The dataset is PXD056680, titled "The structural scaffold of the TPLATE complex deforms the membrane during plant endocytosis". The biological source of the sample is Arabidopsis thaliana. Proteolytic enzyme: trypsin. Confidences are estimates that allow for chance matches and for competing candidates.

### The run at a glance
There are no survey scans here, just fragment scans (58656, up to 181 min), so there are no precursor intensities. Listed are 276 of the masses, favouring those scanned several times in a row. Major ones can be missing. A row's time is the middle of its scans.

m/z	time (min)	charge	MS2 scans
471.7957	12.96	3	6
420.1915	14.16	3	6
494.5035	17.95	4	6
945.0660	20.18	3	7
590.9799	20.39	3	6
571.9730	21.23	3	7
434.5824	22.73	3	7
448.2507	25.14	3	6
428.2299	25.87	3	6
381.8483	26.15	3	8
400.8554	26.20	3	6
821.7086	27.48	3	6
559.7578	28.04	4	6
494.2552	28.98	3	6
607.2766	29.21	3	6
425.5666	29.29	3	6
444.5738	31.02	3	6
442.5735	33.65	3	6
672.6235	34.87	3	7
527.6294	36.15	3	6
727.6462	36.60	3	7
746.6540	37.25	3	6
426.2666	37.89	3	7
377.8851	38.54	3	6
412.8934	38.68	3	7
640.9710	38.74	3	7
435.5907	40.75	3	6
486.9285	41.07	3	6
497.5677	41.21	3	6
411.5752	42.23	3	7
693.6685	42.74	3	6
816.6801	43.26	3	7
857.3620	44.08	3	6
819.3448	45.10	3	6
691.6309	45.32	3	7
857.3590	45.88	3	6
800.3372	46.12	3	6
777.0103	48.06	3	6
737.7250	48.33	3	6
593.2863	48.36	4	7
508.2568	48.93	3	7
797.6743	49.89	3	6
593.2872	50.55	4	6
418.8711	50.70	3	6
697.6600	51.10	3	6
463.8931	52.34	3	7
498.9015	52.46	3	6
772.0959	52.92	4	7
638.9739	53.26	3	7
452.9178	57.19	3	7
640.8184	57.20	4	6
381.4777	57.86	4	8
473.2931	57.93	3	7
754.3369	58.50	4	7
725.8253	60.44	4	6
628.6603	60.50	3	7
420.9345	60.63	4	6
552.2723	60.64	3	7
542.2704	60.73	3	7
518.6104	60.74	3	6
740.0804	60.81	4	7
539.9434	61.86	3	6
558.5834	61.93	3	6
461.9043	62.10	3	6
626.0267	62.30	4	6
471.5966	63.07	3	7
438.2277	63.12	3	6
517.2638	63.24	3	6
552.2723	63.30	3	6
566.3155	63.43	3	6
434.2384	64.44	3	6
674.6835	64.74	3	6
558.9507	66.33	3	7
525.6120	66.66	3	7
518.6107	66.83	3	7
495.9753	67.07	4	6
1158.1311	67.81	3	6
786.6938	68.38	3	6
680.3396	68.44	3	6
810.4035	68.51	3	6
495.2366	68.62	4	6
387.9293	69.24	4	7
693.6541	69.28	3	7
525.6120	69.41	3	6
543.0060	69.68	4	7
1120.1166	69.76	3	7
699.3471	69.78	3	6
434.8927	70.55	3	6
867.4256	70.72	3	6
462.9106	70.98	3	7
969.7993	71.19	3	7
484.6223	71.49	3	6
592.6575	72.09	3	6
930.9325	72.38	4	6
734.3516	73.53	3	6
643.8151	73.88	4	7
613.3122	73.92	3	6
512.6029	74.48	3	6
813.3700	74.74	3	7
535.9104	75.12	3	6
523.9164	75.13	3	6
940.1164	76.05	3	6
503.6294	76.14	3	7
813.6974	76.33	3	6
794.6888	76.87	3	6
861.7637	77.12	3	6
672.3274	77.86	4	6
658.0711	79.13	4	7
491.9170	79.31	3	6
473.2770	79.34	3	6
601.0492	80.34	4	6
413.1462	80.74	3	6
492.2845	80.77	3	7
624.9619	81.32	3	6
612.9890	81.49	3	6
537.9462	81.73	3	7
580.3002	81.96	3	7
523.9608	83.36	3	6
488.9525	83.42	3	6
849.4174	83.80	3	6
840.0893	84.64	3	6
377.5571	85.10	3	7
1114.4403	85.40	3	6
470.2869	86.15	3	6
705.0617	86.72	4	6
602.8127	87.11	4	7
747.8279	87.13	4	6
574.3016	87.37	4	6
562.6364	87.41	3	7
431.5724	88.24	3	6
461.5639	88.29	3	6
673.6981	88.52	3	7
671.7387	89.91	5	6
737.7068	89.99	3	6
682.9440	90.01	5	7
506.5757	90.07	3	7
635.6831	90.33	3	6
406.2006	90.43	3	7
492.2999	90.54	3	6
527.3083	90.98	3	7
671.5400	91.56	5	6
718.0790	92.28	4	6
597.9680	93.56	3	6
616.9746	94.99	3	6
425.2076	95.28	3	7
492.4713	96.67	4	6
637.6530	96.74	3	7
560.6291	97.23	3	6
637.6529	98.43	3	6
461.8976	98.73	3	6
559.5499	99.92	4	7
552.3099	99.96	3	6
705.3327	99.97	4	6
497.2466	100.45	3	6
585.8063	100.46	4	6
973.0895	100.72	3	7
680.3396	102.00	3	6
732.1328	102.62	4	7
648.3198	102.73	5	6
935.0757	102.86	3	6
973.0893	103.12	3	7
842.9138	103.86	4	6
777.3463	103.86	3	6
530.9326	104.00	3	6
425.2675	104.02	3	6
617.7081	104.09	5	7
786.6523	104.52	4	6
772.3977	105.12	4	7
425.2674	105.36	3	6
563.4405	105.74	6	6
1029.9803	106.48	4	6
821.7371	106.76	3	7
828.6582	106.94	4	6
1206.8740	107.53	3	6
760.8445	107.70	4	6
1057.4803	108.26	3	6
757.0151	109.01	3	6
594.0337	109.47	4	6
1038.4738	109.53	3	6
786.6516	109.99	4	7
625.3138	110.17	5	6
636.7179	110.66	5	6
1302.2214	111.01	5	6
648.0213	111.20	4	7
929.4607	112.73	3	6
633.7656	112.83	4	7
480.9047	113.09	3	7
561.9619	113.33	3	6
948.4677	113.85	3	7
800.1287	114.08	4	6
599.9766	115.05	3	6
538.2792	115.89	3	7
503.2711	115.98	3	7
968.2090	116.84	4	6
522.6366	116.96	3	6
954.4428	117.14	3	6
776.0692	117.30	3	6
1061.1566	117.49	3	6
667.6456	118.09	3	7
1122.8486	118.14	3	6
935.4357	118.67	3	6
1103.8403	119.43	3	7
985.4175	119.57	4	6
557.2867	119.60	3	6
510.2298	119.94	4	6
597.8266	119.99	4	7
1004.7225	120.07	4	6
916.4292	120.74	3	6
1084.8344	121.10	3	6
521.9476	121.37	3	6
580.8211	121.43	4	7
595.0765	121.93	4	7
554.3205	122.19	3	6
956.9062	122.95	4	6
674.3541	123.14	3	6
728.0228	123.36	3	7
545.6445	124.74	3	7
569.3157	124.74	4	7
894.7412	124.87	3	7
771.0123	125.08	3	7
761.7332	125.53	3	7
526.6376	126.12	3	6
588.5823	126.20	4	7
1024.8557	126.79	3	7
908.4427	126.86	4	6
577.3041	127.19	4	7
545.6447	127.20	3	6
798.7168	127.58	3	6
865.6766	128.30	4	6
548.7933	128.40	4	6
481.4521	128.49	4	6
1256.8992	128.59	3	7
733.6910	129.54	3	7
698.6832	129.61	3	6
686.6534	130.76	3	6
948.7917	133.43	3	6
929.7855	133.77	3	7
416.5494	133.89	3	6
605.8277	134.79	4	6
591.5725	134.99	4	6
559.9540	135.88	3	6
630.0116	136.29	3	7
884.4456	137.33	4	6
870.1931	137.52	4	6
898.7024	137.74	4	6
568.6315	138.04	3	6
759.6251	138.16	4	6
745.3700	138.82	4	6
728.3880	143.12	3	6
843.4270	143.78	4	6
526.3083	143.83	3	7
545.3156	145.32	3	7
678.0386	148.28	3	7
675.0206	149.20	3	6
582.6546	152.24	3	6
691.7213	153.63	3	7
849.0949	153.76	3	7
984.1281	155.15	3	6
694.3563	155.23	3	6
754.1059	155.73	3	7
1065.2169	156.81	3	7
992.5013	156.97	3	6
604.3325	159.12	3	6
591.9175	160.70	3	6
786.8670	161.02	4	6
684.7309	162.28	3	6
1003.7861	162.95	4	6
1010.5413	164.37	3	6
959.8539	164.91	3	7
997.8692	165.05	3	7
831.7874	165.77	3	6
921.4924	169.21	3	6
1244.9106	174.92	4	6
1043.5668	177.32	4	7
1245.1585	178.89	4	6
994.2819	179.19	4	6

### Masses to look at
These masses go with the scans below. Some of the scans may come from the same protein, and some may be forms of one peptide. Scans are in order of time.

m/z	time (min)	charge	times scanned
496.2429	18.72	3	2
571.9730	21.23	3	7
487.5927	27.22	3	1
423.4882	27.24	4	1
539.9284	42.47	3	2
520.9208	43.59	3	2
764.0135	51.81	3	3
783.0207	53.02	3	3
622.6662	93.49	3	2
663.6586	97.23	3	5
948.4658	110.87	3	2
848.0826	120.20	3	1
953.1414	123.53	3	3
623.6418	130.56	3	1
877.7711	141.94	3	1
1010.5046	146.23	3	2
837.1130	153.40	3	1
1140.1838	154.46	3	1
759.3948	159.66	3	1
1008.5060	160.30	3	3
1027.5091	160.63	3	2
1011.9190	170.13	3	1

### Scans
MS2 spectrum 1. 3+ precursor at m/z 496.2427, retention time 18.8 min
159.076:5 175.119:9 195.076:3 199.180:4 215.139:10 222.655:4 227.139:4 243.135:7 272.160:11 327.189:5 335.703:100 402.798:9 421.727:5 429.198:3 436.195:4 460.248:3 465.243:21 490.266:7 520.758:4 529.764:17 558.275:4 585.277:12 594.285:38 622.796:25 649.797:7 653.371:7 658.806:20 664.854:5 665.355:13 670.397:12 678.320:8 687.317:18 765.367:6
Best match: [Carbamidomethyl]-LEEESGDPELRR
Estimated probability: 0.40
Alternatives: LEE[Carbamidomethyl]ESGDPELRR (0.30); something unlisted (0.30)
Positional isomers that this scan does not fully resolve.
Source protein: Transducin/WD40 repeat-like superfamily protein (AN1_LOCUS15418, A0A654FHP1), if the peptide is right
Peak assignments (best match):
y1: 175.119
internal-EL-CO: 215.139
y3++: 222.655
internal-EL: 243.135
a2: 272.160
y5-NH3++: 327.189
y5++: 335.703
y7++: 421.727
b3: 429.198
y8++: 465.243
y9-H2O++: 520.758
y9++: 529.764
y10-H2O++: 585.277
y10++: 594.285
y11-H2O++: 649.797
y5-NH3: 653.371
y11++: 658.806
y5: 670.397

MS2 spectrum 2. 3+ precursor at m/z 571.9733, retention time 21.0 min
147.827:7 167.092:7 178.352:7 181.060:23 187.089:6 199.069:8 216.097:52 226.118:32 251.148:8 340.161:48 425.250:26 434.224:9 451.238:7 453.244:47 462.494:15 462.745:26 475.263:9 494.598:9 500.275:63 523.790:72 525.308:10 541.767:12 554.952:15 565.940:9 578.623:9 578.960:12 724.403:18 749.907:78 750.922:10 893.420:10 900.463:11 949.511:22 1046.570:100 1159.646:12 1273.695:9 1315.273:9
Best match: SQPQNLPPQQAHQLK
Estimated probability: 0.99
Source protein: PB1 domain-containing protein (AN1_LOCUS7164, A0A654EQW2)
Peak assignments:
b2-NH3: 199.069
b2: 216.097
internal-QP: 226.118
internal-PQN: 340.161
internal-PQNL: 453.244
y8++: 475.263
y13+++: 500.275
y9++: 523.790
y4: 525.308
y6: 724.403
y13++: 749.907
y8: 949.511
y9: 1046.570
y10: 1159.646
y11: 1273.695

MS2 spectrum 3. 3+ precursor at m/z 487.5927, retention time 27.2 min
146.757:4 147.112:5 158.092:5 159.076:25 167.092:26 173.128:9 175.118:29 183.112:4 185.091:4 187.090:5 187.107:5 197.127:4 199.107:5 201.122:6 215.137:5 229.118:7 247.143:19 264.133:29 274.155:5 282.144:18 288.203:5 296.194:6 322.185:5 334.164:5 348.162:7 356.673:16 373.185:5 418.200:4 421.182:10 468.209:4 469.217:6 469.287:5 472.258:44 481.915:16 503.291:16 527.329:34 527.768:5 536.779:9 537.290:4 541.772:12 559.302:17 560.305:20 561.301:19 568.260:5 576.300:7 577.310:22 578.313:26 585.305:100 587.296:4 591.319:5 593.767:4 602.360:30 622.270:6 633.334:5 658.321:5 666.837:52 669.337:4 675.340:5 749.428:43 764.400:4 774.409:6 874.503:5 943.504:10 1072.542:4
Best match: KYPEH[Carbamidomethyl]FVINTR
Estimated probability: 0.90
Source protein: FHA domain-containing protein FHA2 (FHA2, Q9SFV2)
Peak assignments:
y1-NH3: 158.092
y1: 175.118
internal-FV: 247.143
b2-H2O: 274.155
b5-NH3++: 348.162
b5++: 356.673
y3-NH3: 373.185
internal-PEH[Carbamidomethyl]: 421.182
y7++: 472.258
precursor-NH3+++: 481.915
y4: 503.291
b8-NH3++: 527.768
y8++: 536.779
y9-H2O++: 576.300
y9++: 585.305
y5: 602.360
y10-NH3++: 658.321
y10++: 666.837
y6: 749.428
y7: 943.504
y8: 1072.542

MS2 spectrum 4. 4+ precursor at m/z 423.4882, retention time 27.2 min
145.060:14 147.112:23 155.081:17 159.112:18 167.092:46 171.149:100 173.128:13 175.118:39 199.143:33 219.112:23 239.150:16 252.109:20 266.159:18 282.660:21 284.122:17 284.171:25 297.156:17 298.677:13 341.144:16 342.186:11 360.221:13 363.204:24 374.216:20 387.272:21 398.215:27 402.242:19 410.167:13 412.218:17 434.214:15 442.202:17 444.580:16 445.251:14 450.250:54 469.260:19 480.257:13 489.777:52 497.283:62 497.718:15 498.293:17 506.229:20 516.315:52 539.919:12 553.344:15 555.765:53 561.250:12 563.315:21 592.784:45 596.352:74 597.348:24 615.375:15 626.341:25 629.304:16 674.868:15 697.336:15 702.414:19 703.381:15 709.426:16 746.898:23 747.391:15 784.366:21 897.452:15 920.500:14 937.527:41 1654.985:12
Best match: VVSGPGEKPMIVVNHK
Estimated probability: 0.99
Source protein: Heat shock 70 kDa protein 4 (HSP70-4, Q9LHA8)
Peak assignments:
y1: 147.112
a2: 171.149
b2: 199.143
y2-H2O: 266.159
internal-PGE: 284.122
y2: 284.171
y5++: 298.677
internal-GPGE: 341.144
internal-PMI: 342.186
y3: 398.215
internal-PGEK: 412.218
y12+++: 450.250
y8++: 469.260
y4-NH3: 480.257
y4: 497.283
y5: 596.352
y11++: 626.341
y12++: 674.868
y13++: 703.381
y6: 709.426
y14++: 746.898
y8-NH3: 920.500
y8: 937.527

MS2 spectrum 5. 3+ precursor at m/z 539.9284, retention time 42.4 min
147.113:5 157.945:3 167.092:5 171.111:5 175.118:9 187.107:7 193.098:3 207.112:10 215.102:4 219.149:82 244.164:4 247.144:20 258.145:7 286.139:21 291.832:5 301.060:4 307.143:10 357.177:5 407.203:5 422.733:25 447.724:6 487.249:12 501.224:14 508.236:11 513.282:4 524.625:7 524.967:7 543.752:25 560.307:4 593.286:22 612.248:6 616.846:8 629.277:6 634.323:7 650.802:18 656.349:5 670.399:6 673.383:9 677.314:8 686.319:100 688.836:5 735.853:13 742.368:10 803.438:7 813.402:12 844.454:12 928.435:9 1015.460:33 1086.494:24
Best match: FVADVASDALQH[Carbamidomethyl]C[Carbamidomethyl]K
Estimated probability: 0.90
Source protein: Transcription initiation factor TFIID subunit 10 (TAF10, O04173)
Peak assignments:
y1: 147.113
internal-VA: 171.111
internal-DV-CO: 187.107
internal-DV: 215.102
a2: 219.149
b2: 247.144
internal-VAS: 258.145
internal-VAD: 286.139
y2: 307.143
internal-ADVA: 357.177
y6++: 407.203
y3: 501.224
y8++: 508.236
y9++: 543.752
y10++: 593.286
y4-NH3: 612.248
y4: 629.277
y11++: 650.802
y12-H2O++: 677.314
y12++: 686.319
y13++: 735.853
y5: 742.368
y6: 813.402
y7: 928.435
y8: 1015.460
y9: 1086.494

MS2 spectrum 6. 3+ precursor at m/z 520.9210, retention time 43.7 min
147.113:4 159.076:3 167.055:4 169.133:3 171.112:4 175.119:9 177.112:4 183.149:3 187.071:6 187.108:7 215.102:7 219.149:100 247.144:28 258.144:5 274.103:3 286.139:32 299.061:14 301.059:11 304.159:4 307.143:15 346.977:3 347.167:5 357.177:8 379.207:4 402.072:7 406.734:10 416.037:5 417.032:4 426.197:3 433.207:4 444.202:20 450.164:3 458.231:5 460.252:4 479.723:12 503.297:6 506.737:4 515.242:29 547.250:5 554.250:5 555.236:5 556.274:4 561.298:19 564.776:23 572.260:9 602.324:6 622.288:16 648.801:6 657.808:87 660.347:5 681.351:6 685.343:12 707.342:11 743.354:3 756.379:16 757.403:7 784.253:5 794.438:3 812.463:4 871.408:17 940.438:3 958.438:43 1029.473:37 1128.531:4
Compared with scan 5, this peptide measures about 57.02 Da lighter. The peaks in common include that scan's b2, y1 and y2. Shifted by that mass: that scan's y3 to 444.202, y4 to 572.260, y5 to 685.343, y6 to 756.379, y7 to 871.408.
Best match: FVADVASDALQHC[Carbamidomethyl]K
Estimated probability: 0.99
Source protein: Transcription initiation factor TFIID subunit 10 (TAF10, O04173)
Peak assignments:
y1: 147.113
internal-AS: 159.076
internal-VA: 171.112
internal-AD: 187.071
internal-DV-CO: 187.108
internal-DV: 215.102
a2: 219.149
b2: 247.144
internal-VAS: 258.144
internal-ASD: 274.103
internal-VAD: 286.139
y2: 307.143
internal-ADVA: 357.177
internal-LQH: 379.207
b4: 433.207
y3: 444.202
y8++: 479.723
y9++: 515.242
y4-H2O: 554.250
y4-NH3: 555.236
y10++: 564.776
y4: 572.260
y11++: 622.288
y12-H2O++: 648.801
y12++: 657.808
y5: 685.343
y13++: 707.342
y6: 756.379
y7: 871.408
y8-H2O: 940.438
y8: 958.438
y9: 1029.473

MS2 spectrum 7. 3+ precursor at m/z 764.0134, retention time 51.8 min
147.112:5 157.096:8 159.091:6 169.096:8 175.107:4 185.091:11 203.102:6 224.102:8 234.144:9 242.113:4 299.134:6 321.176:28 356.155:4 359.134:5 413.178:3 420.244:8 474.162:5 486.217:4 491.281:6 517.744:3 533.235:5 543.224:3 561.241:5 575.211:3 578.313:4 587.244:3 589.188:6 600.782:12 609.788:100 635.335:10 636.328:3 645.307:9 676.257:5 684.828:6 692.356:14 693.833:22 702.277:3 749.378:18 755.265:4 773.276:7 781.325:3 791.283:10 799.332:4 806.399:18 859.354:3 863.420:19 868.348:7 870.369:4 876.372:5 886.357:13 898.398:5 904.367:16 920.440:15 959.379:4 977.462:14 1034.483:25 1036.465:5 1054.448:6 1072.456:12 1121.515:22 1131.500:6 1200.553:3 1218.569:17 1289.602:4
Best match: TTDGWDDLPAPSGGGGGGGGSAVSSK
Estimated probability: 0.99
Source protein: PB1 domain-containing protein (AN1_LOCUS7164, A0A654EQW2)
Peak assignments:
y1: 147.112
immonium W: 159.091
internal-PA: 169.096
a2: 175.107
b2-H2O: 185.091
b2: 203.102
internal-PSG-H2O: 224.102
y2: 234.144
internal-PSG: 242.113
internal-PSGG: 299.134
y3: 321.176
internal-PSGGG: 356.155
internal-DGW: 359.134
internal-PSGGGG: 413.178
y4: 420.244
internal-DGWD: 474.162
y5: 491.281
y14++: 517.744
b5-H2O: 543.224
y6: 578.313
y16-H2O++: 600.782
y16++: 609.788
y7: 635.335
y17++: 645.307
b6: 676.257
y18-H2O++: 684.828
y8: 692.356
y18++: 693.833
y9: 749.378
b7-H2O: 773.276
b7: 791.283
y10: 806.399
y11: 863.420
a8: 876.372
b8-H2O: 886.357
b8: 904.367
y12: 920.440
y13: 977.462
y14: 1034.483
b10-H2O: 1054.448
b10: 1072.456
y15: 1121.515
y16-H2O: 1200.553
y16: 1218.569
y17: 1289.602

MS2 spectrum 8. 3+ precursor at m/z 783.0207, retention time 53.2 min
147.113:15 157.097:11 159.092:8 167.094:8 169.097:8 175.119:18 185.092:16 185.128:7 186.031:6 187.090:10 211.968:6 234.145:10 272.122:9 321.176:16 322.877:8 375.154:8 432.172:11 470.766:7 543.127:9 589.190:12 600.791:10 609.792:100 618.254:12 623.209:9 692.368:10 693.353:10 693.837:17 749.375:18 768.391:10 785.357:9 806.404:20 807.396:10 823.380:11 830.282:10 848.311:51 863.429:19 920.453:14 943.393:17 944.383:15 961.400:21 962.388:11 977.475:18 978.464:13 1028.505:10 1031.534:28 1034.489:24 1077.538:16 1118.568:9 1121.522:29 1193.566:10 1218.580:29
Compared with scan 7, the neutral mass is about 57.02 Da heavier. Recurring here: that scan's y11, y12, y13, y14, y15, y16, y16++ and y18++. Shifted by that mass: that scan's b7 to 848.311, b8 to 961.400.
Best match: [Carbamidomethyl]-TTDGWDDLPAPSGGGGGGGGSAVSSK
Estimated probability: 0.65
Alternatives: TTD[Carbamidomethyl]GWDDLPAPSGGGGGGGGSAVSSK (0.05); something unlisted (0.30)
Positional isomers that this scan does not fully resolve.
Source protein: PB1 domain-containing protein (AN1_LOCUS7164, A0A654EQW2), if the peptide is right
Peak assignments (best match):
y1: 147.113
internal-PS-CO: 157.097
immonium W: 159.092
internal-PA: 169.097
internal-PS: 185.092
y2: 234.145
y3: 321.176
b3: 375.154
b4: 432.172
y16-H2O++: 600.791
y16++: 609.792
b5: 618.254
y8: 692.368
y18++: 693.837
y9: 749.375
y10: 806.404
b7-H2O: 830.282
b7: 848.311
y11: 863.429
y12: 920.453
b8-H2O: 943.393
b8: 961.400
y13: 977.475
y14: 1034.489
y15: 1121.522
y16: 1218.580

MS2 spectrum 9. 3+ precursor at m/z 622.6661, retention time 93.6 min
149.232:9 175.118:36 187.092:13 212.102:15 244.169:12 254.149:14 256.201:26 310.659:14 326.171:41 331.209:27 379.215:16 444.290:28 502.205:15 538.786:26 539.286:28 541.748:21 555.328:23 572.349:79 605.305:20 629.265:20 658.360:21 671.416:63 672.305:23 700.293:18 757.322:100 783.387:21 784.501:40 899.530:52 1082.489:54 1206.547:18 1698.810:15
Best match: NRDENAGPLDLVQIGVR
Estimated probability: 0.99
Source protein: Twinkle homolog protein, chloroplastic/mitochondrial (At1g30680, B5X582)
Peak assignments:
y1: 175.118
internal-PLD: 326.171
y3: 331.209
y4: 444.290
b10++: 541.748
y10++: 555.328
y5: 572.349
b5: 629.265
y6: 671.416
a6: 672.305
b6: 700.293
b7: 757.322
y7: 784.501
y8: 899.530
b10: 1082.489

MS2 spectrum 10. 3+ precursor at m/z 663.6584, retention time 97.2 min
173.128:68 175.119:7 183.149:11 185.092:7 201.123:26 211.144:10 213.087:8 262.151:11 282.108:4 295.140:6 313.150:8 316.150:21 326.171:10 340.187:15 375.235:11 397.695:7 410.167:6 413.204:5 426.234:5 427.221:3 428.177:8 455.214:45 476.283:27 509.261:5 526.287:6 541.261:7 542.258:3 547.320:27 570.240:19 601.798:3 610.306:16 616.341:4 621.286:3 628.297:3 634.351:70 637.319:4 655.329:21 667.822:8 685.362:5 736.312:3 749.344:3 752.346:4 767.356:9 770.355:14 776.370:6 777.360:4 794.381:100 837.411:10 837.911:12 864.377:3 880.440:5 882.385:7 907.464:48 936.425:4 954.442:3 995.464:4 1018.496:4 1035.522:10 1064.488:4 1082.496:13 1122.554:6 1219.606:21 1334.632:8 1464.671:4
Best match: SIDPLEDPSQLC[Carbamidomethyl]SATLSR
Estimated probability: 0.99
Source protein: Transducin/WD40 repeat-like superfamily protein (AN1_LOCUS15418, A0A654FHP1)
Peak assignments:
a2: 173.128
y1: 175.119
internal-PL-CO: 183.149
internal-PS: 185.092
b2: 201.123
internal-PL: 211.144
internal-DP: 213.087
y2: 262.151
internal-PSQ-H2O: 295.140
internal-PSQ: 313.150
b3: 316.150
internal-IDP: 326.171
internal-PLE: 340.187
y3: 375.235
y7++: 397.695
b4: 413.204
internal-PSQL: 426.234
internal-DPSQ: 428.177
internal-DPLE: 455.214
y4: 476.283
y9-H2O++: 509.261
b5: 526.287
y5: 547.320
y11-NH3++: 601.798
y11++: 610.306
y6-H2O: 616.341
y6: 634.351
b6-H2O: 637.319
b6: 655.329
y12++: 667.822
b7-H2O: 752.346
b7: 770.355
y7-H2O: 776.370
y7-NH3: 777.360
y7: 794.381
y15++: 837.411
y15++ isotope: 837.911
y8: 907.464
b9-H2O: 936.425
b9: 954.442
y9-NH3: 1018.496
y9: 1035.522
b10-H2O: 1064.488
b10: 1082.496
y10: 1122.554
y11: 1219.606
y12: 1334.632

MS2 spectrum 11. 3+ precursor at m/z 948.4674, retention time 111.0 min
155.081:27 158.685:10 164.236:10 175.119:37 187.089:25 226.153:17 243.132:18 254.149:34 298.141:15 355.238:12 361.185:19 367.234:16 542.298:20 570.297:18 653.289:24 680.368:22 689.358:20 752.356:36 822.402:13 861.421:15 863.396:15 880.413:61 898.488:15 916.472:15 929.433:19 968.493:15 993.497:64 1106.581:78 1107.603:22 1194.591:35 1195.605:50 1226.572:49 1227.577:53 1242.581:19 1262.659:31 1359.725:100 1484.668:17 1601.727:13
Best match: [Carbamyl]-KEQIFSTYSDNQPGVLIQVYEGER
Estimated probability: 0.85
Alternatives: something unlisted (0.15)
Source protein: Heat shock 70 kDa protein 4 (HSP70-4, Q9LHA8)
Peak assignments:
internal-PG: 155.081
y1: 175.119
internal-PGV: 254.149
y3: 361.185
internal-PGVL: 367.234
b4: 542.298
y5: 653.289
y12++: 680.368
b5: 689.358
y6: 752.356
y7-NH3: 863.396
y7: 880.413
y8: 993.497
y9: 1106.581
b10: 1242.581
y11: 1262.659
y12: 1359.725
b12: 1484.668

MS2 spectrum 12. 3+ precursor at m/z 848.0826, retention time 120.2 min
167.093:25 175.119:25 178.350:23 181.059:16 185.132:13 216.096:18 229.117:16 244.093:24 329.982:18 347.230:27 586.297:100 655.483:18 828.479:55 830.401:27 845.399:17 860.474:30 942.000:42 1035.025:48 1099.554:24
Best match: ENTEGEYAGLEH[Carbamidomethyl]EVVPGVVESLK
Estimated probability: 0.25
Alternatives: ENTEGEYAGLEHE[Carbamidomethyl]VVPGVVESLK (0.05); ENTEGEYAGLE[Carbamidomethyl]HEVVPGVVESLK (0.05); something unlisted (0.65)
Positional isomers that this scan does not fully resolve.
Source protein: Isocitrate dehydrogenase [NAD] regulatory subunit 1, mitochondrial (IDH1, Q8LFC0) (or a close relative), if the peptide is right
Peak assignments (best match):
a2: 216.096
internal-EV: 229.117
b2: 244.093
y3: 347.230
y8: 828.479
y16++: 860.474
y17++: 942.000
y19++: 1035.025
y20++: 1099.554

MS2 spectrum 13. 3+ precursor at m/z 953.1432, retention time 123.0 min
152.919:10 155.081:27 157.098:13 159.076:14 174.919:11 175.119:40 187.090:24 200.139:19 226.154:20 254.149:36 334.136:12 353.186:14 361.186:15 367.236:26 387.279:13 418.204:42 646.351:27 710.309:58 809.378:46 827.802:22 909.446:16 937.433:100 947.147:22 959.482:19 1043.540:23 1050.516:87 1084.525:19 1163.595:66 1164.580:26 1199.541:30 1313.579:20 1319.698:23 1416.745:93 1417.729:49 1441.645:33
Best match: KEQIFSTYSDNQPGVLIQVYEGE[Carbamidomethyl]R
Estimated probability: 0.65
Alternatives: KEQIFSTYSDNQPGVLIQVYE[Carbamidomethyl]GER (0.10); something unlisted (0.25)
Positional isomers that this scan does not fully resolve.
Source protein: Heat shock 70 kDa protein 4 (HSP70-4, Q9LHA8), if the peptide is right
Peak assignments (best match):
internal-PG: 155.081
internal-GV: 157.098
y1: 175.119
internal-PGV: 254.149
y2: 361.186
y3: 418.204
b5: 646.351
y5: 710.309
y6: 809.378
y7: 937.433
precursor-H2O+++: 947.147
y8: 1050.516
b9: 1084.525
y9: 1163.595
b10: 1199.541
b11: 1313.579
y11: 1319.698
y12: 1416.745
b12: 1441.645

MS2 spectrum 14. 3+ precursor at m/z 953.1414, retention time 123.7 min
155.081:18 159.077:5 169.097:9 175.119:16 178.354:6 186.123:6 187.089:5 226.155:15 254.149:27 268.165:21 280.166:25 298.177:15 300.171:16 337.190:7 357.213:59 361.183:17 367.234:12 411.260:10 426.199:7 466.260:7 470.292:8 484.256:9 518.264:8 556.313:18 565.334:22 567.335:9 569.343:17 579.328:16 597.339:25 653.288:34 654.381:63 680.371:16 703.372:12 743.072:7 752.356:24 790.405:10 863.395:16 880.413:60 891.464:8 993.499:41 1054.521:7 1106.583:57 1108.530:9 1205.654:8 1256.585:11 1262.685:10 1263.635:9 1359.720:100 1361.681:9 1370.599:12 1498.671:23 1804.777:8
Compared with scan 11, this peptide measures about 14.02 Da heavier. Shared peaks include scan 11's y5, y6, y7, y8, y9, y11, y12 and y12++. Moved by the same mass: scan 11's b4 to 556.313, b5 to 703.372, b10 to 1256.585, b12 to 1498.671.
Best match: [Carbamidomethyl]-KEQIFSTYSDNQPGVLIQVYEGER
Estimated probability: 0.80
Alternatives: K[Carbamidomethyl]EQIFSTYSDNQPGVLIQVYEGER (0.05)
Positional isomers that this scan does not fully resolve.
Source protein: Heat shock 70 kDa protein 4 (HSP70-4, Q9LHA8)
Peak assignments (best match):
internal-PG: 155.081
y1: 175.119
b1: 186.123
internal-PGV: 254.149
y3: 361.183
internal-PGVL: 367.234
b3-NH3: 426.199
internal-EQIF: 518.264
b4: 556.313
y5: 653.288
y12++: 680.371
b5: 703.372
y6: 752.356
b6: 790.405
y7-NH3: 863.395
y7: 880.413
b7: 891.464
y8: 993.499
b8: 1054.521
y9: 1106.583
y10: 1205.654
b10: 1256.585
y11: 1262.685
y22-NH3++: 1263.635
y12: 1359.720
b11: 1370.599
b12: 1498.671

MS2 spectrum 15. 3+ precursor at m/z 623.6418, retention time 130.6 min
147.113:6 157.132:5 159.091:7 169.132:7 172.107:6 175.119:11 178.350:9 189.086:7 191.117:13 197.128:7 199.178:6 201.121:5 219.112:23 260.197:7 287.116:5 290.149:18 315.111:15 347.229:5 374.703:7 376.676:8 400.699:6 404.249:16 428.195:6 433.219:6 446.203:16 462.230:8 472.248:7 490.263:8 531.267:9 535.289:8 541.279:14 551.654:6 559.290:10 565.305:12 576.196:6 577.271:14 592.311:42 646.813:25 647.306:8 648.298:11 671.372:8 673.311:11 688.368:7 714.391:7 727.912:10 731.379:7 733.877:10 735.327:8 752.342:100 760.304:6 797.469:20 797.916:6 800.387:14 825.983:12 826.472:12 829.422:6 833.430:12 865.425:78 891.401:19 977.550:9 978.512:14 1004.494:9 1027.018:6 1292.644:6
Best match: FAALSSPGC[Carbamidomethyl]IIC[Carbamidomethyl]GMGSIK
Estimated probability: 0.99
Source protein: Transducin/WD40 repeat-like superfamily protein (AN1_LOCUS15418, A0A654FHP1)
Peak assignments:
y1: 147.113
a2: 191.117
internal-LS: 201.121
b2: 219.112
y2: 260.197
b3: 290.149
internal-PGC[Carbamidomethyl]: 315.111
y3: 347.229
y7++: 376.676
y4: 404.249
internal-PGC[Carbamidomethyl]I: 428.195
y8++: 433.219
b5: 490.263
y5: 535.289
internal-PGC[Carbamidomethyl]II: 541.279
b6-H2O: 559.290
y6: 592.311
y12++: 646.813
b8: 731.379
y7: 752.342
y8: 865.425
b9: 891.401
y9: 978.512
b10: 1004.494

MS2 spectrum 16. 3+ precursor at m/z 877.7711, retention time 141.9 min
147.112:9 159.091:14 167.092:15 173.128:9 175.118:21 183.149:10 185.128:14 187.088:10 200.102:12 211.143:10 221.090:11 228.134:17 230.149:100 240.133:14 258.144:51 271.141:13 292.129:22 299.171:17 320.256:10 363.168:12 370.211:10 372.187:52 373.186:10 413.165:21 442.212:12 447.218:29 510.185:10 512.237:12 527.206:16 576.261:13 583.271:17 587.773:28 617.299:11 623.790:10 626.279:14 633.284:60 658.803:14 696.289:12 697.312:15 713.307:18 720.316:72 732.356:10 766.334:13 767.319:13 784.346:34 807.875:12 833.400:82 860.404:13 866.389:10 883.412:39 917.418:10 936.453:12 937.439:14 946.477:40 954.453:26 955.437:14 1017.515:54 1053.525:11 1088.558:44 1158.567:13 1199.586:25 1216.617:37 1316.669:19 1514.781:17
Best match: [Carbamidomethyl]-SINPDEAVAYGAAVQAAILSGEGNEK
Estimated probability: 0.60
Alternatives: something unlisted (0.40)
Source protein: Heat shock 70 kDa protein 4 (HSP70-4, Q9LHA8) (or a close relative), if the peptide is right
Peak assignments:
y1: 147.112
internal-AI: 185.128
y3-NH3++: 187.088
internal-QA: 200.102
internal-YG: 221.090
internal-IN: 228.134
a2: 230.149
b2-H2O: 240.133
b2: 258.144
internal-QAA: 271.141
internal-AYG: 292.129
internal-AVQ: 299.171
internal-AYGA: 363.168
internal-AAVQ: 370.211
b3: 372.187
internal-PDEA: 413.165
y4: 447.218
internal-PDEAV: 512.237
y5: 576.261
internal-PDEAVA: 583.271
y6: 633.284
b6-NH3: 696.289
b6: 713.307
y7: 720.316
b7-H2O: 766.334
b7-NH3: 767.319
b7: 784.346
y8: 833.400
b8-NH3: 866.389
b8: 883.412
y9: 946.477
b9: 954.453
y10: 1017.515
y11: 1088.558
y12-NH3: 1199.586
y12: 1216.617
y16: 1514.781

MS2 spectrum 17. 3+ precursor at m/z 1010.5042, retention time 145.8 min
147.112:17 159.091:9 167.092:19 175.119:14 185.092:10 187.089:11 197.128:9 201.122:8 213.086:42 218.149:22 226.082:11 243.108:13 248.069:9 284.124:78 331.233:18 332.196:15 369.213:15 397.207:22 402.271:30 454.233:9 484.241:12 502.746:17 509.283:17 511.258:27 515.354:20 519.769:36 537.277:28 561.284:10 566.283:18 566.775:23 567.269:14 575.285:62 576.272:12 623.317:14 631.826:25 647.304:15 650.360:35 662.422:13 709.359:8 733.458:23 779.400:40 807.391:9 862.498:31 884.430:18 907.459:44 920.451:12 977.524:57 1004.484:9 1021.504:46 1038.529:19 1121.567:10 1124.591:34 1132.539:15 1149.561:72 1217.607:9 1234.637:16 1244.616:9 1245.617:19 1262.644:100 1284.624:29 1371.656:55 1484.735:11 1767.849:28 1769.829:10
Best match: TGLAH[Carbamidomethyl]LEQNQLPDALSC[Carbamidomethyl]FDEAFLALAK
Estimated probability: 0.45
Alternatives: [Carbamidomethyl]-TGLAHLEQNQLPDALSC[Carbamidomethyl]FDEAFLALAK (0.25); something unlisted (0.30)
Positional isomers that this scan does not fully resolve.
Source protein: Transducin/WD40 repeat-like superfamily protein (AN1_LOCUS15418, A0A654FHP1), if the peptide is right
Peak assignments (best match):
y1: 147.112
internal-PD-CO: 185.092
y2-NH3: 201.122
internal-PD: 213.086
y2: 218.149
internal-QN: 243.108
internal-SC[Carbamidomethyl]: 248.069
internal-PDA: 284.124
y3: 331.233
internal-AFL: 332.196
internal-LPDA: 397.207
y4: 402.271
b8++: 454.233
internal-PDALS: 484.241
b9-NH3++: 502.746
a5: 509.283
b9++: 511.258
y5: 515.354
b5: 537.277
b10-H2O++: 566.283
b10-NH3++: 566.775
b10++: 575.285
b11-NH3++: 623.317
b11++: 631.826
b6: 650.360
y6: 662.422
y7: 733.458
b7: 779.400
y8: 862.498
y16++: 884.430
b8: 907.459
y9: 977.524
b9: 1021.504
a10: 1121.567
y10: 1124.591
b10-NH3: 1132.539
b10: 1149.561
b11-NH3: 1245.617
b11: 1262.644
y11: 1284.624
y12: 1371.656
y13: 1484.735
y16: 1767.849

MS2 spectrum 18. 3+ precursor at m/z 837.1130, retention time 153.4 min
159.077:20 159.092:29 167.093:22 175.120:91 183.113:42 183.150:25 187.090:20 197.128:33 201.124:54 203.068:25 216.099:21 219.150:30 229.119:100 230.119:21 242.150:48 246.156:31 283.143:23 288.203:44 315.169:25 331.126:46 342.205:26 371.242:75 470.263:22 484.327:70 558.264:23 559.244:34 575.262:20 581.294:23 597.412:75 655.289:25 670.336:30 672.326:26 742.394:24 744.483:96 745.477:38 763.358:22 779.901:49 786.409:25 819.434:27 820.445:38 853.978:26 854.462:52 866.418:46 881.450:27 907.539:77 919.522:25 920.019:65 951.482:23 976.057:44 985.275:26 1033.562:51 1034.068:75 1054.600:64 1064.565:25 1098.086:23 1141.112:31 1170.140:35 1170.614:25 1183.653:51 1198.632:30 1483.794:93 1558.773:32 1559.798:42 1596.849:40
Best match: LDSQDLLQIGDKEFYFLLPVR
Estimated probability: 0.99
Source protein: FHA domain-containing protein FHA2 (FHA2, Q9SFV2)
Peak assignments:
y1: 175.120
internal-PV: 197.128
a2: 201.124
internal-DS: 203.068
internal-SQ: 216.099
b2: 229.119
internal-LQ: 242.150
internal-DSQ: 331.126
internal-DLL: 342.205
y3: 371.242
internal-QDLL: 470.263
y4: 484.327
b5: 559.244
y5: 597.412
b6-NH3: 655.289
b6: 672.326
y12++: 742.394
y6: 744.483
y14-H2O++: 853.978
y14-NH3++: 854.462
y7: 907.539
y15++: 919.522
y16++: 976.057
y17++: 1033.562
y17++ isotope: 1034.068
y8: 1054.600
y19++: 1141.112
y9: 1183.653
y20++: 1198.632
y12: 1483.794
y13: 1596.849

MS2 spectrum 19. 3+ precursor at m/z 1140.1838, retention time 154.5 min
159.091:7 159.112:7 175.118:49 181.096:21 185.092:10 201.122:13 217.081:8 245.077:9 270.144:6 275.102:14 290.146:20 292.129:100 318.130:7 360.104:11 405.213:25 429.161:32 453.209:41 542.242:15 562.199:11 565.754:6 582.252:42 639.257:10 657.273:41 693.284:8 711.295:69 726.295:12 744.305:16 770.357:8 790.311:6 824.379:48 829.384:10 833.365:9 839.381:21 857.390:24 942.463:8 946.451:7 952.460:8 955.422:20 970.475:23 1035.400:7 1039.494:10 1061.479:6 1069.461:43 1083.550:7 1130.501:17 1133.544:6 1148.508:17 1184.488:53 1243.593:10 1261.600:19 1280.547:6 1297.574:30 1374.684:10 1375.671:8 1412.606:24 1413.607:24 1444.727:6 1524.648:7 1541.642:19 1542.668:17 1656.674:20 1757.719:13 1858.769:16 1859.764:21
Best match: YQLPSEDLDSLISVTTDEDLDNMIEEYDR
Estimated probability: 0.99
Source protein: PB1 domain-containing protein (AN1_LOCUS7164, A0A654EQW2)
Peak assignments:
y1: 175.118
internal-PS: 185.092
internal-SL: 201.122
internal-SE: 217.081
internal-ED: 245.077
b2-NH3: 275.102
y2: 290.146
b2: 292.129
internal-TTD: 318.130
internal-DED: 360.104
b3: 405.213
internal-PSED: 429.161
y3: 453.209
internal-PSEDL: 542.242
y4: 582.252
internal-PSEDLD: 657.273
y5-H2O: 693.284
y5: 711.295
y6: 824.379
b7: 833.365
b8: 946.451
y7: 955.422
b9: 1061.479
y8: 1069.461
b10-H2O: 1130.501
b10: 1148.508
y9: 1184.488
b11-H2O: 1243.593
b11: 1261.600
y10-NH3: 1280.547
y10: 1297.574
b12: 1374.684
y11: 1412.606
y11 isotope: 1413.607
y12: 1541.642
y13: 1656.674
y14: 1757.719
y15: 1858.769
y15 isotope: 1859.764

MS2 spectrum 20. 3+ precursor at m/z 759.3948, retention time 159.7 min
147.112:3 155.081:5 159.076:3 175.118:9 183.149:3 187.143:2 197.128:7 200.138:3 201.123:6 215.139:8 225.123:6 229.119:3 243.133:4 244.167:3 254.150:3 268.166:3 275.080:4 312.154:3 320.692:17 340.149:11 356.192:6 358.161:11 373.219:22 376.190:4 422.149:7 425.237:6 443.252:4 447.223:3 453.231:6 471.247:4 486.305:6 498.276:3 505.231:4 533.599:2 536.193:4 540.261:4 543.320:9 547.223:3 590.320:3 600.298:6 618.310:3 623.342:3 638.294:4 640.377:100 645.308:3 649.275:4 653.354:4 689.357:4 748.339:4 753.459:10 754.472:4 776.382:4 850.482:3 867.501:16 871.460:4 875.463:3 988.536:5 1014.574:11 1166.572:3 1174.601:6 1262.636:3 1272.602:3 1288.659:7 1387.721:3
Best match: ELDLFASLVNC[Carbamidomethyl]FNLPGLPTR
Estimated probability: 0.99
Source protein: Isocitrate dehydrogenase [NAD] regulatory subunit 1, mitochondrial (IDH1, Q8LFC0)
Peak assignments:
internal-PG: 155.081
internal-AS: 159.076
y1: 175.118
internal-SL: 201.123
a2: 215.139
b2-H2O: 225.123
internal-LD: 229.119
b2: 243.133
internal-LPG: 268.166
internal-NC[Carbamidomethyl]: 275.080
y6++: 320.692
b3-H2O: 340.149
y3-NH3: 356.192
b3: 358.161
y3: 373.219
internal-NC[Carbamidomethyl]F: 422.149
a4: 443.252
internal-DLFA: 447.223
b4-H2O: 453.231
b4: 471.247
y4: 486.305
internal-NC[Carbamidomethyl]FN: 536.193
y5: 543.320
a5: 590.320
b5-H2O: 600.298
b5: 618.310
y6-NH3: 623.342
y6: 640.377
b6: 689.357
y7: 753.459
b7: 776.382
y8-NH3: 850.482
y8: 867.501
b8-H2O: 871.460
b9: 988.536
y9: 1014.574
y10: 1174.601
y11: 1288.659
y12: 1387.721

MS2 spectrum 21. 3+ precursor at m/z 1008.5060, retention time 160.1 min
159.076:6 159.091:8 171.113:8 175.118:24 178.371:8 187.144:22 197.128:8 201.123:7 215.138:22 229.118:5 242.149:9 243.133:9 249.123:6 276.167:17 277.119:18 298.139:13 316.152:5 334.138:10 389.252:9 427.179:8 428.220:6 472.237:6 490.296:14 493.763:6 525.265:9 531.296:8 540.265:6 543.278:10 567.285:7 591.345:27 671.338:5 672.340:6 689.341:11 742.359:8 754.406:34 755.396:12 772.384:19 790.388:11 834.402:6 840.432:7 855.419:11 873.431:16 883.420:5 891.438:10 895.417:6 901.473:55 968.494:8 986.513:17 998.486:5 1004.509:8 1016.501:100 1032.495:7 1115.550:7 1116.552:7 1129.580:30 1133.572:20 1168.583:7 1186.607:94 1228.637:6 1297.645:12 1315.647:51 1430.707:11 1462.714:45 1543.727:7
Best match: TLSSTAQTTIEIDSLFEGIDFYTTITR
Estimated probability: 0.99
Source protein: Heat shock 70 kDa protein 4 (HSP70-4, Q9LHA8)
Peak assignments:
internal-GI: 171.113
y1: 175.118
a2: 187.144
b2-H2O: 197.128
internal-LS: 201.123
b2: 215.138
internal-ID: 229.118
internal-IE: 243.133
internal-FE-CO: 249.123
y2: 276.167
internal-FE: 277.119
internal-FEG: 334.138
y3: 389.252
b5-H2O: 472.237
y4: 490.296
b6-H2O: 543.278
y5: 591.345
b7-H2O: 671.338
b7: 689.341
y6: 754.406
b8-H2O: 772.384
b8: 790.388
b9-H2O: 873.431
b9: 891.438
y7: 901.473
b10-H2O: 986.513
y8-H2O: 998.486
y8: 1016.501
b11-H2O: 1115.550
b11-H2O isotope: 1116.552
y9: 1129.580
b11: 1133.572
y10-H2O: 1168.583
y10: 1186.607
b12-H2O: 1228.637
y11-H2O: 1297.645
y11: 1315.647
b14-H2O: 1430.707
y12: 1462.714

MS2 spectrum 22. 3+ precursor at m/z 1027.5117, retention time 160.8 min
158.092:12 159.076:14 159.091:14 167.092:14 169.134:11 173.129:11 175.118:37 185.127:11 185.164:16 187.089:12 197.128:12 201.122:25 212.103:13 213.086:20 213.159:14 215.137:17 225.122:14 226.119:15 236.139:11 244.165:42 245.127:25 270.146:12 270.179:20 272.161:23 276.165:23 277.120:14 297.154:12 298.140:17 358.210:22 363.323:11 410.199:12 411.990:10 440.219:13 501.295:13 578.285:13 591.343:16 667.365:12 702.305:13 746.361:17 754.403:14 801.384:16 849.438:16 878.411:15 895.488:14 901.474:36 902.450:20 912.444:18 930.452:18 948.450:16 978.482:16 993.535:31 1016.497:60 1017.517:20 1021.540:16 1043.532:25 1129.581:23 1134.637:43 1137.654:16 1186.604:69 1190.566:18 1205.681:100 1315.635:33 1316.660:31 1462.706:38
Best match: [Carbamidomethyl]-TLSSTAQTTIEIDSLFEGIDFYTTITR
Estimated probability: 0.25
Alternatives: something unlisted (0.75)
Source protein: Heat shock 70 kDa protein 4 (HSP70-4, Q9LHA8), if the peptide is right
Peak assignments:
y1-NH3: 158.092
b1: 159.076
y1: 175.118
a2: 244.165
b2: 272.161
y2: 276.165
y5: 591.343
b7: 746.361
y6: 754.403
y7: 901.474
b9-H2O: 930.452
b9: 948.450
y8: 1016.497
b10-H2O: 1043.532
y9: 1129.581
y10: 1186.604
b11: 1190.566
y11: 1315.635
y12: 1462.706

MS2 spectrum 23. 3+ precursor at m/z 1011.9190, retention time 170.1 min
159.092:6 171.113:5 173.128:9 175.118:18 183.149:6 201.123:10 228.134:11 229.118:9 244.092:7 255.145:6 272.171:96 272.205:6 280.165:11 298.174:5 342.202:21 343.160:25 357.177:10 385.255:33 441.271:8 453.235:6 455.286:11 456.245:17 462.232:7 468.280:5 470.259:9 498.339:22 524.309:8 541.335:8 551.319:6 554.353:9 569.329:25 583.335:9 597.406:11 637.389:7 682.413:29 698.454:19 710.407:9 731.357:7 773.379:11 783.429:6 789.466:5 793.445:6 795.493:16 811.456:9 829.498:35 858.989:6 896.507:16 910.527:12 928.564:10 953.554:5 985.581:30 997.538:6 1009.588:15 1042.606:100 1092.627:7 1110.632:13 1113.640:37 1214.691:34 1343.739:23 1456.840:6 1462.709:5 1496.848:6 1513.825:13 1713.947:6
Best match: VQDLLLLDVTPLSLGLETAGGVMTVLIPR
Estimated probability: 0.99
Source protein: Heat shock 70 kDa protein 4 (HSP70-4, Q9LHA8)
Peak assignments:
internal-LG: 171.113
internal-VT-CO: 173.128
y1: 175.118
internal-VT: 201.123
b2: 228.134
internal-DL: 229.118
internal-QD: 244.092
y2-NH3: 255.145
y2: 272.171
internal-VTP-H2O: 280.165
internal-VTP: 298.174
internal-DLL: 342.202
b3: 343.160
internal-QDL: 357.177
y3: 385.255
internal-LLDV: 441.271
internal-DLLL: 455.286
b4: 456.245
internal-PLSLG: 468.280
internal-QDLL: 470.259
y4: 498.339
a5: 541.335
b5-H2O: 551.319
b5: 569.329
y5: 597.406
b6: 682.413
y6: 698.454
b7: 795.493
y7: 829.498
b8: 910.527
y8: 928.564
y19-H2O++: 953.554
y9: 985.581
b9: 1009.588
y10: 1042.606
b10-H2O: 1092.627
b10: 1110.632
y11: 1113.640
y12: 1214.691
y13: 1343.739
y15: 1513.825
y17: 1713.947

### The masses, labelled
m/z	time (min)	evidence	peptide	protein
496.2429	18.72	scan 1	[Carbamidomethyl]-LEEESGDPELRR (only a guess)	Transducin/WD40 repeat-like superfamily protein (A0A654FHP1), if the peptide is right
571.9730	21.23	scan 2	SQPQNLPPQQAHQLK	PB1 domain-containing protein (A0A654EQW2)
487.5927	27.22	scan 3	KYPEH[Carbamidomethyl]FVINTR	FHA2
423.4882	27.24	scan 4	VVSGPGEKPMIVVNHK	HSP70-4
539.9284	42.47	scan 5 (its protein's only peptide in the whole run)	FVADVASDALQH[Carbamidomethyl]C[Carbamidomethyl]K	TAF10 (rests on one peptide)
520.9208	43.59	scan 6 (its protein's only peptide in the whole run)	FVADVASDALQHC[Carbamidomethyl]K	TAF10 (rests on one peptide)
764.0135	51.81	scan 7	TTDGWDDLPAPSGGGGGGGGSAVSSK	PB1 domain-containing protein (A0A654EQW2)
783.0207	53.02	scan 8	[Carbamidomethyl]-TTDGWDDLPAPSGGGGGGGGSAVSSK (uncertain)	PB1 domain-containing protein (A0A654EQW2), if the peptide is right
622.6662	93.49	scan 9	NRDENAGPLDLVQIGVR	At1g30680
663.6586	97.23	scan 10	SIDPLEDPSQLC[Carbamidomethyl]SATLSR	Transducin/WD40 repeat-like superfamily protein (A0A654FHP1)
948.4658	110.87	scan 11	[Carbamyl]-KEQIFSTYSDNQPGVLIQVYEGER	HSP70-4
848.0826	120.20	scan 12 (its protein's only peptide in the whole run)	ENTEGEYAGLEH[Carbamidomethyl]EVVPGVVESLK (only a guess)	IDH1 (or a close relative), if the peptide is right (rests on one peptide)
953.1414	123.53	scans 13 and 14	[Carbamidomethyl]-KEQIFSTYSDNQPGVLIQVYEGER (site uncertain)	HSP70-4
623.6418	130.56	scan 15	FAALSSPGC[Carbamidomethyl]IIC[Carbamidomethyl]GMGSIK	Transducin/WD40 repeat-like superfamily protein (A0A654FHP1)
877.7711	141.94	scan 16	[Carbamidomethyl]-SINPDEAVAYGAAVQAAILSGEGNEK (uncertain)	HSP70-4 (or a close relative), if the peptide is right
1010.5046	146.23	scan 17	TGLAH[Carbamidomethyl]LEQNQLPDALSC[Carbamidomethyl]FDEAFLALAK (only a guess)	Transducin/WD40 repeat-like superfamily protein (A0A654FHP1), if the peptide is right
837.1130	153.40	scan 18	LDSQDLLQIGDKEFYFLLPVR	FHA2
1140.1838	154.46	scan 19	YQLPSEDLDSLISVTTDEDLDNMIEEYDR	PB1 domain-containing protein (A0A654EQW2)
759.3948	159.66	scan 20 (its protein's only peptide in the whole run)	ELDLFASLVNC[Carbamidomethyl]FNLPGLPTR	IDH1 (rests on one peptide)
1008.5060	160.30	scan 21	TLSSTAQTTIEIDSLFEGIDFYTTITR	HSP70-4
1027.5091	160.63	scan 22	[Carbamidomethyl]-TLSSTAQTTIEIDSLFEGIDFYTTITR (only a guess)	HSP70-4, if the peptide is right
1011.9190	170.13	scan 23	VQDLLLLDVTPLSLGLETAGGVMTVLIPR	HSP70-4

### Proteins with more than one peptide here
- Scans 2, 7 and 19: 3 peptides of PB1 domain-containing protein (AN1_LOCUS7164, A0A654EQW2). These scans cover residues 49-74, 133-161 and 403-417 of its 720 residues. Scan 8 may belong here too.
- Scans 3 and 18: 2 peptides of FHA domain-containing protein FHA2 (FHA2, Q9SFV2). These scans cover residues 98-118 and 293-303 of its 320 residues.
- Scans 4, 11, 14, 21 and 23: 4 peptides of Heat shock 70 kDa protein 4 (HSP70-4, Q9LHA8). These scans cover residues 97-112, 279-305, 394-422 and 430-453 of its 650 residues. Scans 13, 16 and 22 may belong here too.
- Scans 10 and 15: 2 peptides of Transducin/WD40 repeat-like superfamily protein (AN1_LOCUS15418, A0A654FHP1). These scans cover residues 1518-1535 and 1551-1568 of its 1584 residues. Scans 1 and 17 may belong here too.